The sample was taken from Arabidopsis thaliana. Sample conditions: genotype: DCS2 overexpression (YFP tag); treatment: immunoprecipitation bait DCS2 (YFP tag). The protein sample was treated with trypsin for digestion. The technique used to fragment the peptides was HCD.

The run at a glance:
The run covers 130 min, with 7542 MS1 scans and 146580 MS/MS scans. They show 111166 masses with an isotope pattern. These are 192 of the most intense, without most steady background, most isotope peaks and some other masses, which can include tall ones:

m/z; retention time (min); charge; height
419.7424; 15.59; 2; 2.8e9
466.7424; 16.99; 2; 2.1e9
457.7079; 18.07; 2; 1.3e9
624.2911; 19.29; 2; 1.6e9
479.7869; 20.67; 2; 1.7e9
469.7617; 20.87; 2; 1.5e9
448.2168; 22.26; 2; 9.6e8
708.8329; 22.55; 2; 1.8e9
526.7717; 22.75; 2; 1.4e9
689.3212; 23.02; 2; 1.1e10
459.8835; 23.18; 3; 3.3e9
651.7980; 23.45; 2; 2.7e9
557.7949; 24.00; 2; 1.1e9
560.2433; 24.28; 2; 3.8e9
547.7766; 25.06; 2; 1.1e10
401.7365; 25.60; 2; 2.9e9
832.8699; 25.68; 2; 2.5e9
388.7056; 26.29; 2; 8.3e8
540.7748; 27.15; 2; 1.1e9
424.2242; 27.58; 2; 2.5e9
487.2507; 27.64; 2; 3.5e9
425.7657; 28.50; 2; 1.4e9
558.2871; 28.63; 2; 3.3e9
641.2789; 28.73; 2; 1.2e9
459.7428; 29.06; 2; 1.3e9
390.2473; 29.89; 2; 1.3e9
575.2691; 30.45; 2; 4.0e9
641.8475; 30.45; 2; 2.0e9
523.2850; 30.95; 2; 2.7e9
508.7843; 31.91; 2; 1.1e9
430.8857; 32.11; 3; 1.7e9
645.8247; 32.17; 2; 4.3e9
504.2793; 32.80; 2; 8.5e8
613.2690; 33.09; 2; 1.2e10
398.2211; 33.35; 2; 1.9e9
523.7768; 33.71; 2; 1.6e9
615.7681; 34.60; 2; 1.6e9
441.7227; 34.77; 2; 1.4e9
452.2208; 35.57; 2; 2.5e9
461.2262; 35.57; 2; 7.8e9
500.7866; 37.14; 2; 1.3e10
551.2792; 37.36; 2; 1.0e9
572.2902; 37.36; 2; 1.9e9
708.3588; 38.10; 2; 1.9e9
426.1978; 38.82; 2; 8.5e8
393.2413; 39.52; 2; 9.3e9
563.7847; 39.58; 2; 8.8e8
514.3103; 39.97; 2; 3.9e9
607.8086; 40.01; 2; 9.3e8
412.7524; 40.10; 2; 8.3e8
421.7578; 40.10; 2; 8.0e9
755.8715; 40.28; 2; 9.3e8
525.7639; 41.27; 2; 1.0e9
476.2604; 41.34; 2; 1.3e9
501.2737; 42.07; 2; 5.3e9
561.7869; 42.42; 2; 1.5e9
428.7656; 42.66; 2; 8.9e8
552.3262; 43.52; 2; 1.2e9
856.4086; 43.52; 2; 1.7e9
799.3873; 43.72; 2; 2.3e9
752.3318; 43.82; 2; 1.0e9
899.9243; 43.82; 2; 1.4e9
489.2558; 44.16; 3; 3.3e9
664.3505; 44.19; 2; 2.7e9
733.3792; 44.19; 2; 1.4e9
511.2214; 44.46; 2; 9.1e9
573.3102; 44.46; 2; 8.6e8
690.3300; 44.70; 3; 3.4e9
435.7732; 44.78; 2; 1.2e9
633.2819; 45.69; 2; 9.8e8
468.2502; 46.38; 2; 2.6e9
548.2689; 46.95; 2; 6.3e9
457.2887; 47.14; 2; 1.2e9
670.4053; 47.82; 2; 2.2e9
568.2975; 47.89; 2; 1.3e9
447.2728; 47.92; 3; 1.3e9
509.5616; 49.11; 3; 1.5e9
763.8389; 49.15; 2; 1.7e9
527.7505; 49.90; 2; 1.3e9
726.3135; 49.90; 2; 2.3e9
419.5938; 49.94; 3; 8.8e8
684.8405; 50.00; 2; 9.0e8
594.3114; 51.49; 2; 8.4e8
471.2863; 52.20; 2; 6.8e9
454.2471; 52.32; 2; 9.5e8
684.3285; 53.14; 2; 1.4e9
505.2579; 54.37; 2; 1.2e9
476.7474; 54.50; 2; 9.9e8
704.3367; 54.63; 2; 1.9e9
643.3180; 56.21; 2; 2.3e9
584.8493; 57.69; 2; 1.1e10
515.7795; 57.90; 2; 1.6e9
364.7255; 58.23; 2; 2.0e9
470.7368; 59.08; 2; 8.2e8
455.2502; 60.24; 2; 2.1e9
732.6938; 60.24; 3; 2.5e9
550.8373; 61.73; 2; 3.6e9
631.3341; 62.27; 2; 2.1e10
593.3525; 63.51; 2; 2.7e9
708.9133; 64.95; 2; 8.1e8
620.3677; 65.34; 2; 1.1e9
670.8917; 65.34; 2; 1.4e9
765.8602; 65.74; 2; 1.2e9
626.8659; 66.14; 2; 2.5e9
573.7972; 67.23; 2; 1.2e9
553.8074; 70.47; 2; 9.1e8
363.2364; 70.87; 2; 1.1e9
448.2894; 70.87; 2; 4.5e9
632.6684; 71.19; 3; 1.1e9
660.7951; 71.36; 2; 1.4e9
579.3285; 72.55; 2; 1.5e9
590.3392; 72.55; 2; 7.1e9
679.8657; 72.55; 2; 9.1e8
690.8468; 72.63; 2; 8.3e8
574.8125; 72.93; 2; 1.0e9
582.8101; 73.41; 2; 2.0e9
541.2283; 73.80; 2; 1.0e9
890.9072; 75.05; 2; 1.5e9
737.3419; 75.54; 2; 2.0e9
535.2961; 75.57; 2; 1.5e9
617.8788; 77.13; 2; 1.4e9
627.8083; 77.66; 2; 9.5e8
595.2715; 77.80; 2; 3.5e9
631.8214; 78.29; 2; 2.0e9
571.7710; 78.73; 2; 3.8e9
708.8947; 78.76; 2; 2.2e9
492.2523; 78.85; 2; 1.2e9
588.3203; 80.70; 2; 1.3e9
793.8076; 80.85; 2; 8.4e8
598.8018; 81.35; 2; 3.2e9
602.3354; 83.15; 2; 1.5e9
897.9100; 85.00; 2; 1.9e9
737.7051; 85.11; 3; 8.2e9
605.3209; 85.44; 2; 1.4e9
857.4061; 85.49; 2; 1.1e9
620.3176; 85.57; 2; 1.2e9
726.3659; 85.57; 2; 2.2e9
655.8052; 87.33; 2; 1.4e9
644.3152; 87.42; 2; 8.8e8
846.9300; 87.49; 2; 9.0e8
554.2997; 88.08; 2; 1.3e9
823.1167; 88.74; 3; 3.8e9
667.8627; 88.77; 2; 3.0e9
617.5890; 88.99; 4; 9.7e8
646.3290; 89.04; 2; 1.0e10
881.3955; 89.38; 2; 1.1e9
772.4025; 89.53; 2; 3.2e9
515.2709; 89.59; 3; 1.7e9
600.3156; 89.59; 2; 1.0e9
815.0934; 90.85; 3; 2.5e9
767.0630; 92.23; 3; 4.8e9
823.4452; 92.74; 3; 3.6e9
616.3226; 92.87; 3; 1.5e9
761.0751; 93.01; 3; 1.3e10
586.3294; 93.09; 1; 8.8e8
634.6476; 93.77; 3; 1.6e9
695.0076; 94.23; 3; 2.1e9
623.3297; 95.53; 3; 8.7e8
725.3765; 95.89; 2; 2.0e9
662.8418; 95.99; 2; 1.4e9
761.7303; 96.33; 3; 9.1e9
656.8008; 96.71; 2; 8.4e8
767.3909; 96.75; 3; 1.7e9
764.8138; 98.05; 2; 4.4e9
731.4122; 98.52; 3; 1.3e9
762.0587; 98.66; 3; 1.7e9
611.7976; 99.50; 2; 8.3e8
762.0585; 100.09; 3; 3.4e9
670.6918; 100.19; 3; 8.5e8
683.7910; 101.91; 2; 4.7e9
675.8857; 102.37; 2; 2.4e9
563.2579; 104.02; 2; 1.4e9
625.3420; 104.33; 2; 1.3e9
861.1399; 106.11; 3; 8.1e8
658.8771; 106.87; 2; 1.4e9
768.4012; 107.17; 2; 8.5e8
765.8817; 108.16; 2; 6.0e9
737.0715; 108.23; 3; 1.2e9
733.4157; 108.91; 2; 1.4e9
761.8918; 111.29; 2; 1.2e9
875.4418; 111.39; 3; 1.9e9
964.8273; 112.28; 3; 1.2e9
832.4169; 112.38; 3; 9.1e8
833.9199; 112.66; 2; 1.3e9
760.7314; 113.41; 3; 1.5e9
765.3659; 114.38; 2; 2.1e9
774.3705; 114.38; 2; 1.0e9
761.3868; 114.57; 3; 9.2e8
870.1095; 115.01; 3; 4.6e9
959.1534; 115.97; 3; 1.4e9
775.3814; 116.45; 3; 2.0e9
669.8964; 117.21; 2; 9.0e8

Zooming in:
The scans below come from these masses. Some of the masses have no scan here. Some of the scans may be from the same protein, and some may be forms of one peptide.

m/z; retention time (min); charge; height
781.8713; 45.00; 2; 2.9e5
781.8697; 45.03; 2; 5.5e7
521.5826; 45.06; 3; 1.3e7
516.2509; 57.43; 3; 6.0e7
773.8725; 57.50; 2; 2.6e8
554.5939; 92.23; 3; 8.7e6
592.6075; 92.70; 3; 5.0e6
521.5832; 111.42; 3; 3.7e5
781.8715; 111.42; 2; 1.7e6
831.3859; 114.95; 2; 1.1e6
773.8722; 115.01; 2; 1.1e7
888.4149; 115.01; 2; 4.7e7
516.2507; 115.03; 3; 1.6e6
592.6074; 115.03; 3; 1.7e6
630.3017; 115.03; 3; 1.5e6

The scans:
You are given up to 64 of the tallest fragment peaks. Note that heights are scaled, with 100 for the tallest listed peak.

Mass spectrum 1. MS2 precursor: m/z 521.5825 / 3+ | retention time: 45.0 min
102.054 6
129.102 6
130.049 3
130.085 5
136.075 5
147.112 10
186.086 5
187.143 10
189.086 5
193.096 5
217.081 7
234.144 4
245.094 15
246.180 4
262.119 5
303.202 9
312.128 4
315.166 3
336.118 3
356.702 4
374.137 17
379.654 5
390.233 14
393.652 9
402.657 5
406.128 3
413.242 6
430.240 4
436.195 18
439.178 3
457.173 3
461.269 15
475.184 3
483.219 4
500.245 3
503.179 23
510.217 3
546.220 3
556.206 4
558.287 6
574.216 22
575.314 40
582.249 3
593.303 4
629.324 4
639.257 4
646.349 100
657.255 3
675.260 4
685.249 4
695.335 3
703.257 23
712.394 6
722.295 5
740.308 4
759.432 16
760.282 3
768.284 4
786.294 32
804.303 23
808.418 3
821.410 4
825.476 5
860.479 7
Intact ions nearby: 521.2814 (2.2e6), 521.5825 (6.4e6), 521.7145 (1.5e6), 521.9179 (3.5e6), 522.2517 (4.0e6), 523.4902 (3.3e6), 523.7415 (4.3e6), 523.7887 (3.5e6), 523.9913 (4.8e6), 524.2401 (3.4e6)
Marked peaks: {"102.05": "Imm-E", "129.10": "y1-H2O", "130.09": "y1-NH3", "147.11": "y1", "186.09": "internal AN", "245.09": "b2", "246.18": "y2", "303.20": "y3", "315.17": "y7-NH3++", "374.14": "b3", "390.23": "y4", "406.13": "internal M[+15.9949]EE", "439.18": "b4-CH4SO", "461.27": "y5", "475.18": "a4", "500.25": "precursor-CH4SO+++", "503.18": "b4", "510.22": "b5-CH4SO", "546.22": "a5", "556.21": "b5-H2O", "558.29": "y6-NH3", "574.22": "b5", "575.31": "y6", "629.32": "y7-NH3", "639.26": "b6-CH4SO", "646.35": "y7", "675.26": "a6", "685.25": "b6-H2O", "703.26": "b6", "740.31": "b7-CH4SO", "759.43": "y8", "786.29": "b7-H2O", "804.30": "b7", "860.48": "y9"}
Peptide call: PM[+15.9949]EEAETIANASGVK (confidence 99%)
Source protein: DEAD-box ATP-dependent RNA helicase 35 (RH35, Q9LU46)

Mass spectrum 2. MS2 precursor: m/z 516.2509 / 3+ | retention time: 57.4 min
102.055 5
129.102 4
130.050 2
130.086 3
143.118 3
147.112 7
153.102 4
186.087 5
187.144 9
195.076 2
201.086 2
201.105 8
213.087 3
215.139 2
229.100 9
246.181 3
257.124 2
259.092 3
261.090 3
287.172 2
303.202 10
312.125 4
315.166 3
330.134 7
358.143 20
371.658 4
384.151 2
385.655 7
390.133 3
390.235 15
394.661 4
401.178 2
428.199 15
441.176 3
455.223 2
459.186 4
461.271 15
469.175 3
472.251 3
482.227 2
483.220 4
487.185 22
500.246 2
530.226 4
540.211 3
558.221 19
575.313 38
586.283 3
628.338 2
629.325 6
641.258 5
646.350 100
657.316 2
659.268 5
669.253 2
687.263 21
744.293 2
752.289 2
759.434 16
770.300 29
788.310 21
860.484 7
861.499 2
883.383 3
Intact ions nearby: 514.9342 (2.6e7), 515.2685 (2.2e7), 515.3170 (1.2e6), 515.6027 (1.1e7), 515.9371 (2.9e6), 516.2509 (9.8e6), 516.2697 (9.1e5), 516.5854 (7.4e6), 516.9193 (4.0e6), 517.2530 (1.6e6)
Compared with scan 1, the neutral mass is about 15.99 Da lighter. Shared peaks include that scan's y2, y3, y4, y5, y6, y7, y8 and y9. Moved by the same mass: that scan's b2 to 229.10, b3 to 358.14, b4 to 487.19, b5 to 558.22, b6 to 687.26.
Marked peaks: {"102.06": "Imm-E", "129.10": "y1-H2O", "130.09": "y1-NH3", "147.11": "y1", "186.09": "internal AN", "187.14": "internal TI-CO", "201.09": "internal EA", "201.11": "a2", "215.14": "internal TI", "229.10": "b2", "246.18": "y2", "257.12": "internal ANA", "259.09": "internal EE", "261.09": "internal ME", "303.20": "y3", "315.17": "y7-NH3++", "358.14": "b3", "390.13": "internal MEE", "390.24": "y4", "459.19": "a4", "461.27": "y5", "469.18": "b4-H2O", "487.19": "b4", "530.23": "a5", "540.21": "b5-H2O", "558.22": "b5", "575.31": "y6", "628.34": "y7-H2O", "629.33": "y7-NH3", "646.35": "y7", "659.27": "a6", "669.25": "b6-H2O", "687.26": "b6", "759.43": "y8", "770.30": "b7-H2O", "788.31": "b7", "860.48": "y9", "883.38": "b8-H2O"}
Peptide call: PMEEAETIANASGVK (confidence 99%)
Source protein: DEAD-box ATP-dependent RNA helicase 35 (RH35, Q9LU46)

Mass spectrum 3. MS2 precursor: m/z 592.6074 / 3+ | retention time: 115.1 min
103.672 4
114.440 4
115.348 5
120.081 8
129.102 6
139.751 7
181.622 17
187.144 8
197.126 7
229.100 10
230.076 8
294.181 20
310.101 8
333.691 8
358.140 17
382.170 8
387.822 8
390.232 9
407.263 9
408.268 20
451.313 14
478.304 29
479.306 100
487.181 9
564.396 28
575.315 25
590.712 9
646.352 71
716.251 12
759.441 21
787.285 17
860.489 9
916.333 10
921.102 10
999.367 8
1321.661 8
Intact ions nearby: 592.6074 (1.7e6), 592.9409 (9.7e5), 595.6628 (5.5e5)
Compared with scan 2, this peptide measures about 229.07 Da heavier. Shared peaks include scan 2's y4, y6, y7, y8 and y9. Shifted by that mass: scan 2's b4 to 716.25 (b6 here), b5 to 787.29 (b7 here), b6 to 916.33 (b8 here).
Marked peaks: {"129.10": "y1-H2O", "230.08": "b2", "310.10": "b3-NH3", "358.14": "internal PME", "390.23": "y4", "487.18": "internal PMEE", "575.32": "y6", "646.35": "y7", "716.25": "b6", "759.44": "y8", "787.29": "b7", "860.49": "y9", "916.33": "b8", "999.37": "b9-H2O"}
Peptide call: NDPMEEAETIANASGVK (confidence 99%)
Source protein: DEAD-box ATP-dependent RNA helicase 35 (RH35, Q9LU46)

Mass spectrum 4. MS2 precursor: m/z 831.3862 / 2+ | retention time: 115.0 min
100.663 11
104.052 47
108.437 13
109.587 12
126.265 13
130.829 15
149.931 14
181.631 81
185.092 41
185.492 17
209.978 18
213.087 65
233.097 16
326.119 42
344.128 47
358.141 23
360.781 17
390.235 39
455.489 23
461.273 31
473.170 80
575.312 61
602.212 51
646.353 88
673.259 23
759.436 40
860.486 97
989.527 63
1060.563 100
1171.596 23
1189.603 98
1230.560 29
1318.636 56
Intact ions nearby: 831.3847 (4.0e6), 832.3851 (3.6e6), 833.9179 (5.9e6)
Relative to scan 3, this peptide measures about 114.04 Da lighter. The peaks in common include scan 3's y4, y6, y7, y8 and y9. Moved by the same mass: that scan's b6 to 602.21 (b5 here).
Marked peaks: {"104.05": "Imm-M", "185.09": "a2", "213.09": "b2", "326.12": "b3-H2O", "344.13": "b3", "358.14": "internal PME", "390.24": "y4", "461.27": "y5", "473.17": "b4", "575.31": "y6", "602.21": "b5", "646.35": "y7", "759.44": "y8", "860.49": "y9", "989.53": "y10", "1060.56": "y11", "1171.60": "y12-H2O", "1189.60": "y12"}
Peptide call: DPMEEAETIANASGVK (confidence 99%)
Source protein: DEAD-box ATP-dependent RNA helicase 35 (RH35, Q9LU46)

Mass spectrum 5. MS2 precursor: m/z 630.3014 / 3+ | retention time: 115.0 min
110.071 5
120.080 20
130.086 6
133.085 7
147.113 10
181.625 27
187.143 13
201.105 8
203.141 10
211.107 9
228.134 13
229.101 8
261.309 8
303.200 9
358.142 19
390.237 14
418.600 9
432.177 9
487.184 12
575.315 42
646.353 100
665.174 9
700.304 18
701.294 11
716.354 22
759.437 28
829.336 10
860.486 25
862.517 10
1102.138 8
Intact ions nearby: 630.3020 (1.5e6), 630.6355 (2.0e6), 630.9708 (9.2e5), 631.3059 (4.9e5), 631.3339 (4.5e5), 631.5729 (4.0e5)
Relative to scan 3, this peptide measures about 113.08 Da heavier. The two peak together, so the shorter may have broken off the longer in the ion source. Shared peaks include that scan's y4, y6, y7, y8 and y9. Shifted by that mass: that scan's b6 to 829.34 (b7 here).
Marked peaks: {"130.09": "y1-NH3", "147.11": "y1", "201.11": "internal PM-CO", "211.11": "b2-NH3", "228.13": "b2", "229.10": "internal PM", "303.20": "y3", "358.14": "internal PME", "390.24": "y4", "487.18": "internal PMEE", "575.32": "y6", "646.35": "y7", "700.30": "b6", "759.44": "y8", "829.34": "b7", "860.49": "y9"}
Peptide call: LNDPMEEAETIANASGVK (confidence 99%)
Source protein: DEAD-box ATP-dependent RNA helicase 35 (RH35, Q9LU46)

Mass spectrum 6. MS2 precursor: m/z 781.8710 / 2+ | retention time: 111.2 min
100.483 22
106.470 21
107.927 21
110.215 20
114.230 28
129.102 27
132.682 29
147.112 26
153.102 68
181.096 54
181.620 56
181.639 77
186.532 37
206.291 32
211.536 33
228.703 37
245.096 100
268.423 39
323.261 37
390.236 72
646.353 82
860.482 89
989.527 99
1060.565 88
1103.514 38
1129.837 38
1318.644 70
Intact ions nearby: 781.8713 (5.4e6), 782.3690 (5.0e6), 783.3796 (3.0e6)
The same neutral mass as scan 1, in a different charge state, but 66 min later. Recurring here: scan 1's b2, y1, y4, y7 and y9.
Marked peaks: {"129.10": "y1-H2O", "147.11": "y1", "181.10": "b2-CH4SO", "245.10": "b2", "390.24": "y4", "646.35": "y7", "860.48": "y9", "989.53": "y10", "1060.57": "y11", "1318.64": "y13"}
Peptide call: PM[+15.9949]EEAETIANASGVK (confidence 99%)
Source protein: DEAD-box ATP-dependent RNA helicase 35 (RH35, Q9LU46)

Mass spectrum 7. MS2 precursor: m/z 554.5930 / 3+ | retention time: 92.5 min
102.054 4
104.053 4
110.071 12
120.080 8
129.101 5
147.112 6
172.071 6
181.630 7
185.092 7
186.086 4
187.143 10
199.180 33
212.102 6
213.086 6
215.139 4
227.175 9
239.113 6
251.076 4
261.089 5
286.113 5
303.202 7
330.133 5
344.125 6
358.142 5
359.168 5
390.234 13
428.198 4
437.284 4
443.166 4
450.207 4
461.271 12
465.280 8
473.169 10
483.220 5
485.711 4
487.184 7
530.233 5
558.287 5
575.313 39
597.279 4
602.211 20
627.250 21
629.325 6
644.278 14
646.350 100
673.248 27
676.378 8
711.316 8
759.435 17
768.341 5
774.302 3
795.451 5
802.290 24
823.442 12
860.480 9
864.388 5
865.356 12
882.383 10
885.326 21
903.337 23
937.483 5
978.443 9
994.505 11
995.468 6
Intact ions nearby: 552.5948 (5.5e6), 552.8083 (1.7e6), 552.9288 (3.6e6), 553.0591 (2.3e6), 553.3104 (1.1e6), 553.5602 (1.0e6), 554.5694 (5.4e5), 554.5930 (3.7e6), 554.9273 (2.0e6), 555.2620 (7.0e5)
The same neutral mass as scan 4, at another charge, but 23 min earlier. The peaks in common include that scan's b4, b5, y4, y5, y6, y7, y8 and y9.
Marked peaks: {"102.05": "Imm-E", "104.05": "Imm-M", "129.10": "y1-H2O", "147.11": "y1", "185.09": "a2", "186.09": "internal AN", "187.14": "internal TI-CO", "213.09": "b2", "215.14": "internal TI", "261.09": "internal ME", "303.20": "y3", "344.13": "b3", "358.14": "internal PME", "390.23": "y4", "461.27": "y5", "473.17": "b4", "487.18": "internal PMEE", "558.29": "y6-NH3", "575.31": "y6", "602.21": "b5", "629.33": "y7-NH3", "646.35": "y7", "673.25": "b6", "759.44": "y8", "802.29": "b7", "860.48": "y9", "885.33": "b8-H2O", "903.34": "b8"}
Peptide call: DPMEEAETIANASGVK (confidence 99%)
Source protein: DEAD-box ATP-dependent RNA helicase 35 (RH35, Q9LU46)

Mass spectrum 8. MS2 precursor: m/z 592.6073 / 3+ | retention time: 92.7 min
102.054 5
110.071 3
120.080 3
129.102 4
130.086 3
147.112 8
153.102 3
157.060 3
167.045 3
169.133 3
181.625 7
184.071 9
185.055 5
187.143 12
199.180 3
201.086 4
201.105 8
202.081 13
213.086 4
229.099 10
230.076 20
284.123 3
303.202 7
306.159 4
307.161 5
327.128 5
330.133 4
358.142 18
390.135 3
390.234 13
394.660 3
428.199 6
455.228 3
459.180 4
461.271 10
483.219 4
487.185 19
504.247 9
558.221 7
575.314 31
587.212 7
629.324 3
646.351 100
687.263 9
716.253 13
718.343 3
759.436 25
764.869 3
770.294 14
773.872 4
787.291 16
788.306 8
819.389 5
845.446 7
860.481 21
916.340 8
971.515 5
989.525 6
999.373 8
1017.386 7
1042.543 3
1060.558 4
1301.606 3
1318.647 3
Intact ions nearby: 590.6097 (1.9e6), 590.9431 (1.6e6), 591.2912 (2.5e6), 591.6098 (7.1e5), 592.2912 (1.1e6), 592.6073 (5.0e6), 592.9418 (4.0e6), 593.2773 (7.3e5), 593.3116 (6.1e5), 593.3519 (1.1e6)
Same precursor as scan 3, but 22 min earlier. The peaks in common include that scan's b6, b7, b8, y4, y6, y7, y8 and y9.
Marked peaks: {"102.05": "Imm-E", "129.10": "y1-H2O", "130.09": "y1-NH3", "147.11": "y1", "201.09": "internal EA", "201.11": "internal PM-CO", "202.08": "a2", "213.09": "internal DP", "229.10": "internal PM", "230.08": "b2", "303.20": "y3", "327.13": "b3", "358.14": "internal PME", "390.14": "internal MEE", "390.23": "y4", "461.27": "y5", "487.19": "internal PMEE", "558.22": "internal PMEEA", "575.31": "y6", "587.21": "b5", "629.32": "y7-NH3", "646.35": "y7", "687.26": "internal PMEEAE", "716.25": "b6", "759.44": "y8", "764.87": "y15-H2O++", "773.87": "y15++", "787.29": "b7", "860.48": "y9", "916.34": "b8", "971.52": "y10-H2O", "989.53": "y10", "999.37": "b9-H2O", "1017.39": "b9", "1042.54": "y11-H2O", "1060.56": "y11", "1318.65": "y13"}
Peptide call: NDPMEEAETIANASGVK (confidence 99%)
Source protein: DEAD-box ATP-dependent RNA helicase 35 (RH35, Q9LU46)

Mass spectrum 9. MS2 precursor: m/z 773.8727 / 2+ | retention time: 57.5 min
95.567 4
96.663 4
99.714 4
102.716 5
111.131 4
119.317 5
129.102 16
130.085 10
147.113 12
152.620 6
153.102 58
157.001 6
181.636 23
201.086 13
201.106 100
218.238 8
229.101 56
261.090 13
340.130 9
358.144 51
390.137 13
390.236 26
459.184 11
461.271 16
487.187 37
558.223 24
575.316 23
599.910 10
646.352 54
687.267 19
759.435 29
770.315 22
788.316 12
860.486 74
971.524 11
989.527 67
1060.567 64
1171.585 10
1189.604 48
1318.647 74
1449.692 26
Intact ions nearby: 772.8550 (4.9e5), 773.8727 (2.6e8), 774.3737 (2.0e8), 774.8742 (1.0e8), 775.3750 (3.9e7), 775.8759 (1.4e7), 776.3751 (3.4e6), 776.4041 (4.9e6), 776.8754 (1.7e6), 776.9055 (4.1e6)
Same neutral mass as scan 2, at another charge and at about the same time. The peaks in common include scan 2's b7, y1, y4, y5, y6, y7, y8 and y9.
Marked peaks: {"129.10": "y1-H2O", "130.09": "y1-NH3", "147.11": "y1", "201.09": "internal EA", "201.11": "a2", "229.10": "b2", "261.09": "internal ME", "340.13": "b3-H2O", "358.14": "b3", "390.24": "y4", "461.27": "y5", "487.19": "b4", "558.22": "b5", "575.32": "y6", "646.35": "y7", "687.27": "b6", "759.44": "y8", "788.32": "b7", "860.49": "y9", "971.52": "y10-H2O", "989.53": "y10", "1060.57": "y11", "1189.60": "y12", "1318.65": "y13", "1449.69": "y14"}
Peptide call: PMEEAETIANASGVK (confidence 99%)
Source protein: DEAD-box ATP-dependent RNA helicase 35 (RH35, Q9LU46)

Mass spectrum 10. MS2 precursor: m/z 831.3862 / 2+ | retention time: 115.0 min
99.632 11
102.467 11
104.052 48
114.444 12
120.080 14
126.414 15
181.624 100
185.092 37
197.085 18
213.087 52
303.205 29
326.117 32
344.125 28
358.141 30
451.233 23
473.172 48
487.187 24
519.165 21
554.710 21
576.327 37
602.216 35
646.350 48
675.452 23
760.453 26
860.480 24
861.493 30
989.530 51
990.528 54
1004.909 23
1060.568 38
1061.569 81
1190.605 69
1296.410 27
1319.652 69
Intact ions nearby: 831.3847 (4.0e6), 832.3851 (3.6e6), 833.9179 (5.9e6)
Same precursor as scan 4 and at about the same time. Shared peaks include that scan's b2, b3, b4, b5, y7, y9, y10 and y11.
Marked peaks: {"104.05": "Imm-M", "185.09": "a2", "213.09": "b2", "303.21": "y3", "326.12": "b3-H2O", "344.13": "b3", "473.17": "b4", "487.19": "internal PMEE", "602.22": "b5", "646.35": "y7", "860.48": "y9", "989.53": "y10", "990.53": "y10 iso1", "1060.57": "y11"}
Peptide call: DPMEEAETIANASGVK (confidence 99%)
Source protein: DEAD-box ATP-dependent RNA helicase 35 (RH35, Q9LU46)

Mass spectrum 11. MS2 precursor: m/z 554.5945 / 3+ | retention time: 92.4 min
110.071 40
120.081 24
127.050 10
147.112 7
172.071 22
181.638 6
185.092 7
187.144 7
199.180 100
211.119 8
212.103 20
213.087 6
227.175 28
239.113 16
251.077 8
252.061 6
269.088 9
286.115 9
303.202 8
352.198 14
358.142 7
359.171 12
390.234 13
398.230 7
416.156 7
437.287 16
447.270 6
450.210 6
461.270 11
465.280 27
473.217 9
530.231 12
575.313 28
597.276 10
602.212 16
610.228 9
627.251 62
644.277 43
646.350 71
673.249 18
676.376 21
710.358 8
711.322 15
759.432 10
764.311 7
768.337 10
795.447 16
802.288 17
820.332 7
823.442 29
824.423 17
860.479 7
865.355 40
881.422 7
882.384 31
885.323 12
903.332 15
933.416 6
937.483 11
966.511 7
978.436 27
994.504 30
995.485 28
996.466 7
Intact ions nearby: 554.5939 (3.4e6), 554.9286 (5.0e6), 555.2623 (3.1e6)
The same neutral mass as scan 4, in a different charge state, but 23 min earlier. Shared peaks include scan 4's b2, b5, y4, y5, y6, y7, y8 and y9.
Marked peaks: {"147.11": "y1", "185.09": "a2", "213.09": "b2", "303.20": "y3", "358.14": "internal PME", "390.23": "y4", "461.27": "y5", "575.31": "y6", "602.21": "b5", "646.35": "y7", "673.25": "b6", "759.43": "y8", "802.29": "b7", "860.48": "y9", "885.32": "b8-H2O", "903.33": "b8"}
Peptide call: DPMEEAETIANASGVK (confidence 99%)
Source protein: DEAD-box ATP-dependent RNA helicase 35 (RH35, Q9LU46)

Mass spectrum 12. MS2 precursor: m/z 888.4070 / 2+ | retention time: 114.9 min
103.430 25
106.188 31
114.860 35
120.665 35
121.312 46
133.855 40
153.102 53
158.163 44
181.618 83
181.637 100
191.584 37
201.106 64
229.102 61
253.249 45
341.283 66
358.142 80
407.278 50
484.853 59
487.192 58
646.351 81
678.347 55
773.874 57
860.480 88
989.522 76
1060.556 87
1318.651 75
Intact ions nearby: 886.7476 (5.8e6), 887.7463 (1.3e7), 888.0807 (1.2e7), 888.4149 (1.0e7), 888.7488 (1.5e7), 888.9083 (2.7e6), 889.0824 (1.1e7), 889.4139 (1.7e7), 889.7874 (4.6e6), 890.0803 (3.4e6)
The same neutral mass as scan 8, at another charge, but 22 min later. The peaks in common include scan 8's y7, y9, y10, y11, y13 and y15++.
Marked peaks: {"358.14": "internal PME", "646.35": "y7", "773.87": "y15++", "860.48": "y9", "989.52": "y10", "1060.56": "y11", "1318.65": "y13"}
Peptide call: NDPMEEAETIANASGVK (confidence 90%)
Source protein: DEAD-box ATP-dependent RNA helicase 35 (RH35, Q9LU46)

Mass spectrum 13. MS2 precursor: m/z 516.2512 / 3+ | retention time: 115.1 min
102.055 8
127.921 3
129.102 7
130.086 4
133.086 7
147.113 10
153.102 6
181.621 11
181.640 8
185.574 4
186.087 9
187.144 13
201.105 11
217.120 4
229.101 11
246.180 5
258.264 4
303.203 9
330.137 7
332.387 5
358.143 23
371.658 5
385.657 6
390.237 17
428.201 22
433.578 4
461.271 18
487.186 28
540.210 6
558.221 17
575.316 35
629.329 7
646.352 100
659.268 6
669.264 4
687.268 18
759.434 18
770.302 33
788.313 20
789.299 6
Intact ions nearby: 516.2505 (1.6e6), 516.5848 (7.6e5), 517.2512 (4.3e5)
Same precursor as scan 2, but 58 min later. Recurring here: that scan's y1, y2, y3, y4, y5, y6, y7 and y8.
Marked peaks: {"102.06": "Imm-E", "129.10": "y1-H2O", "130.09": "y1-NH3", "147.11": "y1", "186.09": "internal AN", "201.11": "a2", "229.10": "b2", "246.18": "y2", "303.20": "y3", "358.14": "b3", "390.24": "y4", "461.27": "y5", "487.19": "b4", "540.21": "b5-H2O", "558.22": "b5", "575.32": "y6", "629.33": "y7-NH3", "646.35": "y7", "659.27": "a6", "669.26": "b6-H2O", "687.27": "b6", "759.43": "y8", "770.30": "b7-H2O", "788.31": "b7"}
Peptide call: PMEEAETIANASGVK (confidence 99%)
Source protein: DEAD-box ATP-dependent RNA helicase 35 (RH35, Q9LU46)

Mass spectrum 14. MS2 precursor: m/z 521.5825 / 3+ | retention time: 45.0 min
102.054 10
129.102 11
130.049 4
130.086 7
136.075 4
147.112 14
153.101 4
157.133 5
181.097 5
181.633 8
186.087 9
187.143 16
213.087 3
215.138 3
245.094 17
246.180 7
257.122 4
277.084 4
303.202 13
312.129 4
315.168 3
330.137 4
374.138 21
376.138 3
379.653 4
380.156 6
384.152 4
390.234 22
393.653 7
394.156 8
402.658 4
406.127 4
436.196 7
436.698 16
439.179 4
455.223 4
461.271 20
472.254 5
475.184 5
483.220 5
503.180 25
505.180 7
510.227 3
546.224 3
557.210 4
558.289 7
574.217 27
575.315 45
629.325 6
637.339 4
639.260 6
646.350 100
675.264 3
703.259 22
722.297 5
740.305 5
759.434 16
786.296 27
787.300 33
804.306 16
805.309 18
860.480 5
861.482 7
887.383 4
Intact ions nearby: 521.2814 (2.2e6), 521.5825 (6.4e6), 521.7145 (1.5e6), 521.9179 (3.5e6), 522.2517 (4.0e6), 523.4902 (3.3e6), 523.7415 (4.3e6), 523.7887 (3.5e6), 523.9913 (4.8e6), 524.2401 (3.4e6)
The same precursor as scan 1 and at about the same time. Shared peaks include that scan's y2, y3, y4, y5, y6, y7, y8 and y9.
Marked peaks: {"102.05": "Imm-E", "129.10": "y1-H2O", "130.09": "y1-NH3", "147.11": "y1", "181.10": "b2-CH4SO", "186.09": "internal AN", "187.14": "internal TI-CO", "215.14": "internal TI", "245.09": "b2", "246.18": "y2", "257.12": "internal ANA", "277.08": "internal M[+15.9949]E", "303.20": "y3", "315.17": "y7-NH3++", "374.14": "b3", "390.23": "y4", "406.13": "internal M[+15.9949]EE", "439.18": "b4-CH4SO", "461.27": "y5", "475.18": "a4", "503.18": "b4", "546.22": "a5", "558.29": "y6-NH3", "574.22": "b5", "575.32": "y6", "629.33": "y7-NH3", "639.26": "b6-CH4SO", "646.35": "y7", "675.26": "a6", "703.26": "b6", "740.31": "b7-CH4SO", "759.43": "y8", "786.30": "b7-H2O", "804.31": "b7", "860.48": "y9"}
Peptide call: PM[+15.9949]EEAETIANASGVK (confidence 99%)
Source protein: DEAD-box ATP-dependent RNA helicase 35 (RH35, Q9LU46)

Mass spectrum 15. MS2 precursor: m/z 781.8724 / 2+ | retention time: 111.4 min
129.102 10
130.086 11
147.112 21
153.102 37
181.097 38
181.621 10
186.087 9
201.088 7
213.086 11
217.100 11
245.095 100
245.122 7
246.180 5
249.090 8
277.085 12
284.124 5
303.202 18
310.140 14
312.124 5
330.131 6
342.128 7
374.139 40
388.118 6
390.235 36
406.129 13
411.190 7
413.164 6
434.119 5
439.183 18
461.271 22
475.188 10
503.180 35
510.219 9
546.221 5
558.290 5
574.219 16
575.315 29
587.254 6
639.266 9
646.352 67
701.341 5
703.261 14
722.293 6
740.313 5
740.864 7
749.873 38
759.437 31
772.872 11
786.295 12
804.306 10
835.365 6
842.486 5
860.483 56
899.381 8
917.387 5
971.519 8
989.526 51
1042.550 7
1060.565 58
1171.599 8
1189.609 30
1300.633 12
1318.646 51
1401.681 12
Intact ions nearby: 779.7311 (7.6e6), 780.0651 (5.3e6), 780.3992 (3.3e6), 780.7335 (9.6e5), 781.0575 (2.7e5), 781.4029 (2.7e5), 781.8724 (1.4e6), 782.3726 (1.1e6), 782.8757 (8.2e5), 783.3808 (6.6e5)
The same precursor as scan 6 and at about the same time. Shared peaks include scan 6's b2, y1, y4, y7, y9, y10, y11 and y13.
Marked peaks: {"129.10": "y1-H2O", "130.09": "y1-NH3", "147.11": "y1", "181.10": "b2-CH4SO", "186.09": "internal AN", "201.09": "internal EA", "217.10": "a2", "245.10": "b2", "246.18": "y2", "249.09": "internal M[+15.9949]E-CO", "277.09": "internal M[+15.9949]E", "303.20": "y3", "310.14": "b3-CH4SO", "330.13": "internal EEA", "374.14": "b3", "388.12": "internal M[+15.9949]EE-H2O", "390.24": "y4", "406.13": "internal M[+15.9949]EE", "439.18": "b4-CH4SO", "461.27": "y5", "475.19": "a4", "503.18": "b4", "510.22": "b5-CH4SO", "546.22": "a5", "558.29": "y6-NH3", "574.22": "b5", "575.32": "y6", "639.27": "b6-CH4SO", "646.35": "y7", "703.26": "b6", "740.31": "b7-CH4SO", "749.87": "precursor-CH4SO++", "759.44": "y8", "772.87": "precursor-H2O++", "786.30": "b7-H2O", "804.31": "b7", "860.48": "y9", "899.38": "b8-H2O", "917.39": "b8", "971.52": "y10-H2O", "989.53": "y10", "1042.55": "y11-H2O", "1060.57": "y11", "1171.60": "y12-H2O", "1189.61": "y12", "1300.63": "y13-H2O", "1318.65": "y13", "1401.68": "y14-CH4SO"}
Peptide call: PM[+15.9949]EEAETIANASGVK (confidence 99%)
Source protein: DEAD-box ATP-dependent RNA helicase 35 (RH35, Q9LU46)

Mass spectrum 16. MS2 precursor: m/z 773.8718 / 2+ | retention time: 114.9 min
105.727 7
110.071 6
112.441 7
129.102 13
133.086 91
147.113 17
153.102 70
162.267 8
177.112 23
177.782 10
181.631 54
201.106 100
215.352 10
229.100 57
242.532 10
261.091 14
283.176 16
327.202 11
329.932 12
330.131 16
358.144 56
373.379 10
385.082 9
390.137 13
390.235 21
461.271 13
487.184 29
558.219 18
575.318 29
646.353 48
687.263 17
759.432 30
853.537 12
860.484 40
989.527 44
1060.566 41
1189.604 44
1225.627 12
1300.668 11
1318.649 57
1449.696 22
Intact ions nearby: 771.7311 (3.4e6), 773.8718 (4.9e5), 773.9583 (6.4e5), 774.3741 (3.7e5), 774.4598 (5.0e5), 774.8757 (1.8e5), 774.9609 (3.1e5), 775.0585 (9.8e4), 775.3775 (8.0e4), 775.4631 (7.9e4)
Same precursor as scan 9, but 57 min later. The peaks in common include scan 9's y7, y8, y9, y10, y11, y12, y13 and y14.
Marked peaks: {"129.10": "y1-H2O", "147.11": "y1", "201.11": "a2", "229.10": "b2", "261.09": "internal ME", "330.13": "internal EEA", "358.14": "b3", "390.24": "y4", "461.27": "y5", "487.18": "b4", "558.22": "b5", "575.32": "y6", "646.35": "y7", "687.26": "b6", "759.43": "y8", "860.48": "y9", "989.53": "y10", "1060.57": "y11", "1189.60": "y12", "1318.65": "y13", "1449.70": "y14"}
Peptide call: PMEEAETIANASGVK (confidence 99%)
Source protein: DEAD-box ATP-dependent RNA helicase 35 (RH35, Q9LU46)

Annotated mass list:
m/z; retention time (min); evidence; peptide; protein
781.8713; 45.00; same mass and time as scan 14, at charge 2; PM[+15.9949]EEAETIANASGVK; RH35
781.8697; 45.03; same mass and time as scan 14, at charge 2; PM[+15.9949]EEAETIANASGVK; RH35
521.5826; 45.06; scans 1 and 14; PM[+15.9949]EEAETIANASGVK; RH35
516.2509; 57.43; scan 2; PMEEAETIANASGVK; RH35
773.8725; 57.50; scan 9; PMEEAETIANASGVK; RH35
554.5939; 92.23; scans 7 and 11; DPMEEAETIANASGVK; RH35
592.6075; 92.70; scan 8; NDPMEEAETIANASGVK; RH35
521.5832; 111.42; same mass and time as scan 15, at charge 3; PM[+15.9949]EEAETIANASGVK; RH35
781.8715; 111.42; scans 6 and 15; PM[+15.9949]EEAETIANASGVK; RH35
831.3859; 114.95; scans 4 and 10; DPMEEAETIANASGVK; RH35
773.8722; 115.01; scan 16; PMEEAETIANASGVK; RH35
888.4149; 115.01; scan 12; NDPMEEAETIANASGVK; RH35
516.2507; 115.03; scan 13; PMEEAETIANASGVK; RH35
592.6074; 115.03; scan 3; NDPMEEAETIANASGVK; RH35
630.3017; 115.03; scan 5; LNDPMEEAETIANASGVK; RH35

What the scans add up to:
- Scans 1, 2, 3, 4, 5, 6, 7, 8, 9, 10, 11, 12, 13, 14, 15 and 16: 4 peptides of DEAD-box ATP-dependent RNA helicase 35 (RH35, Q9LU46). These scans cover residues 531-548 of its 591 residues.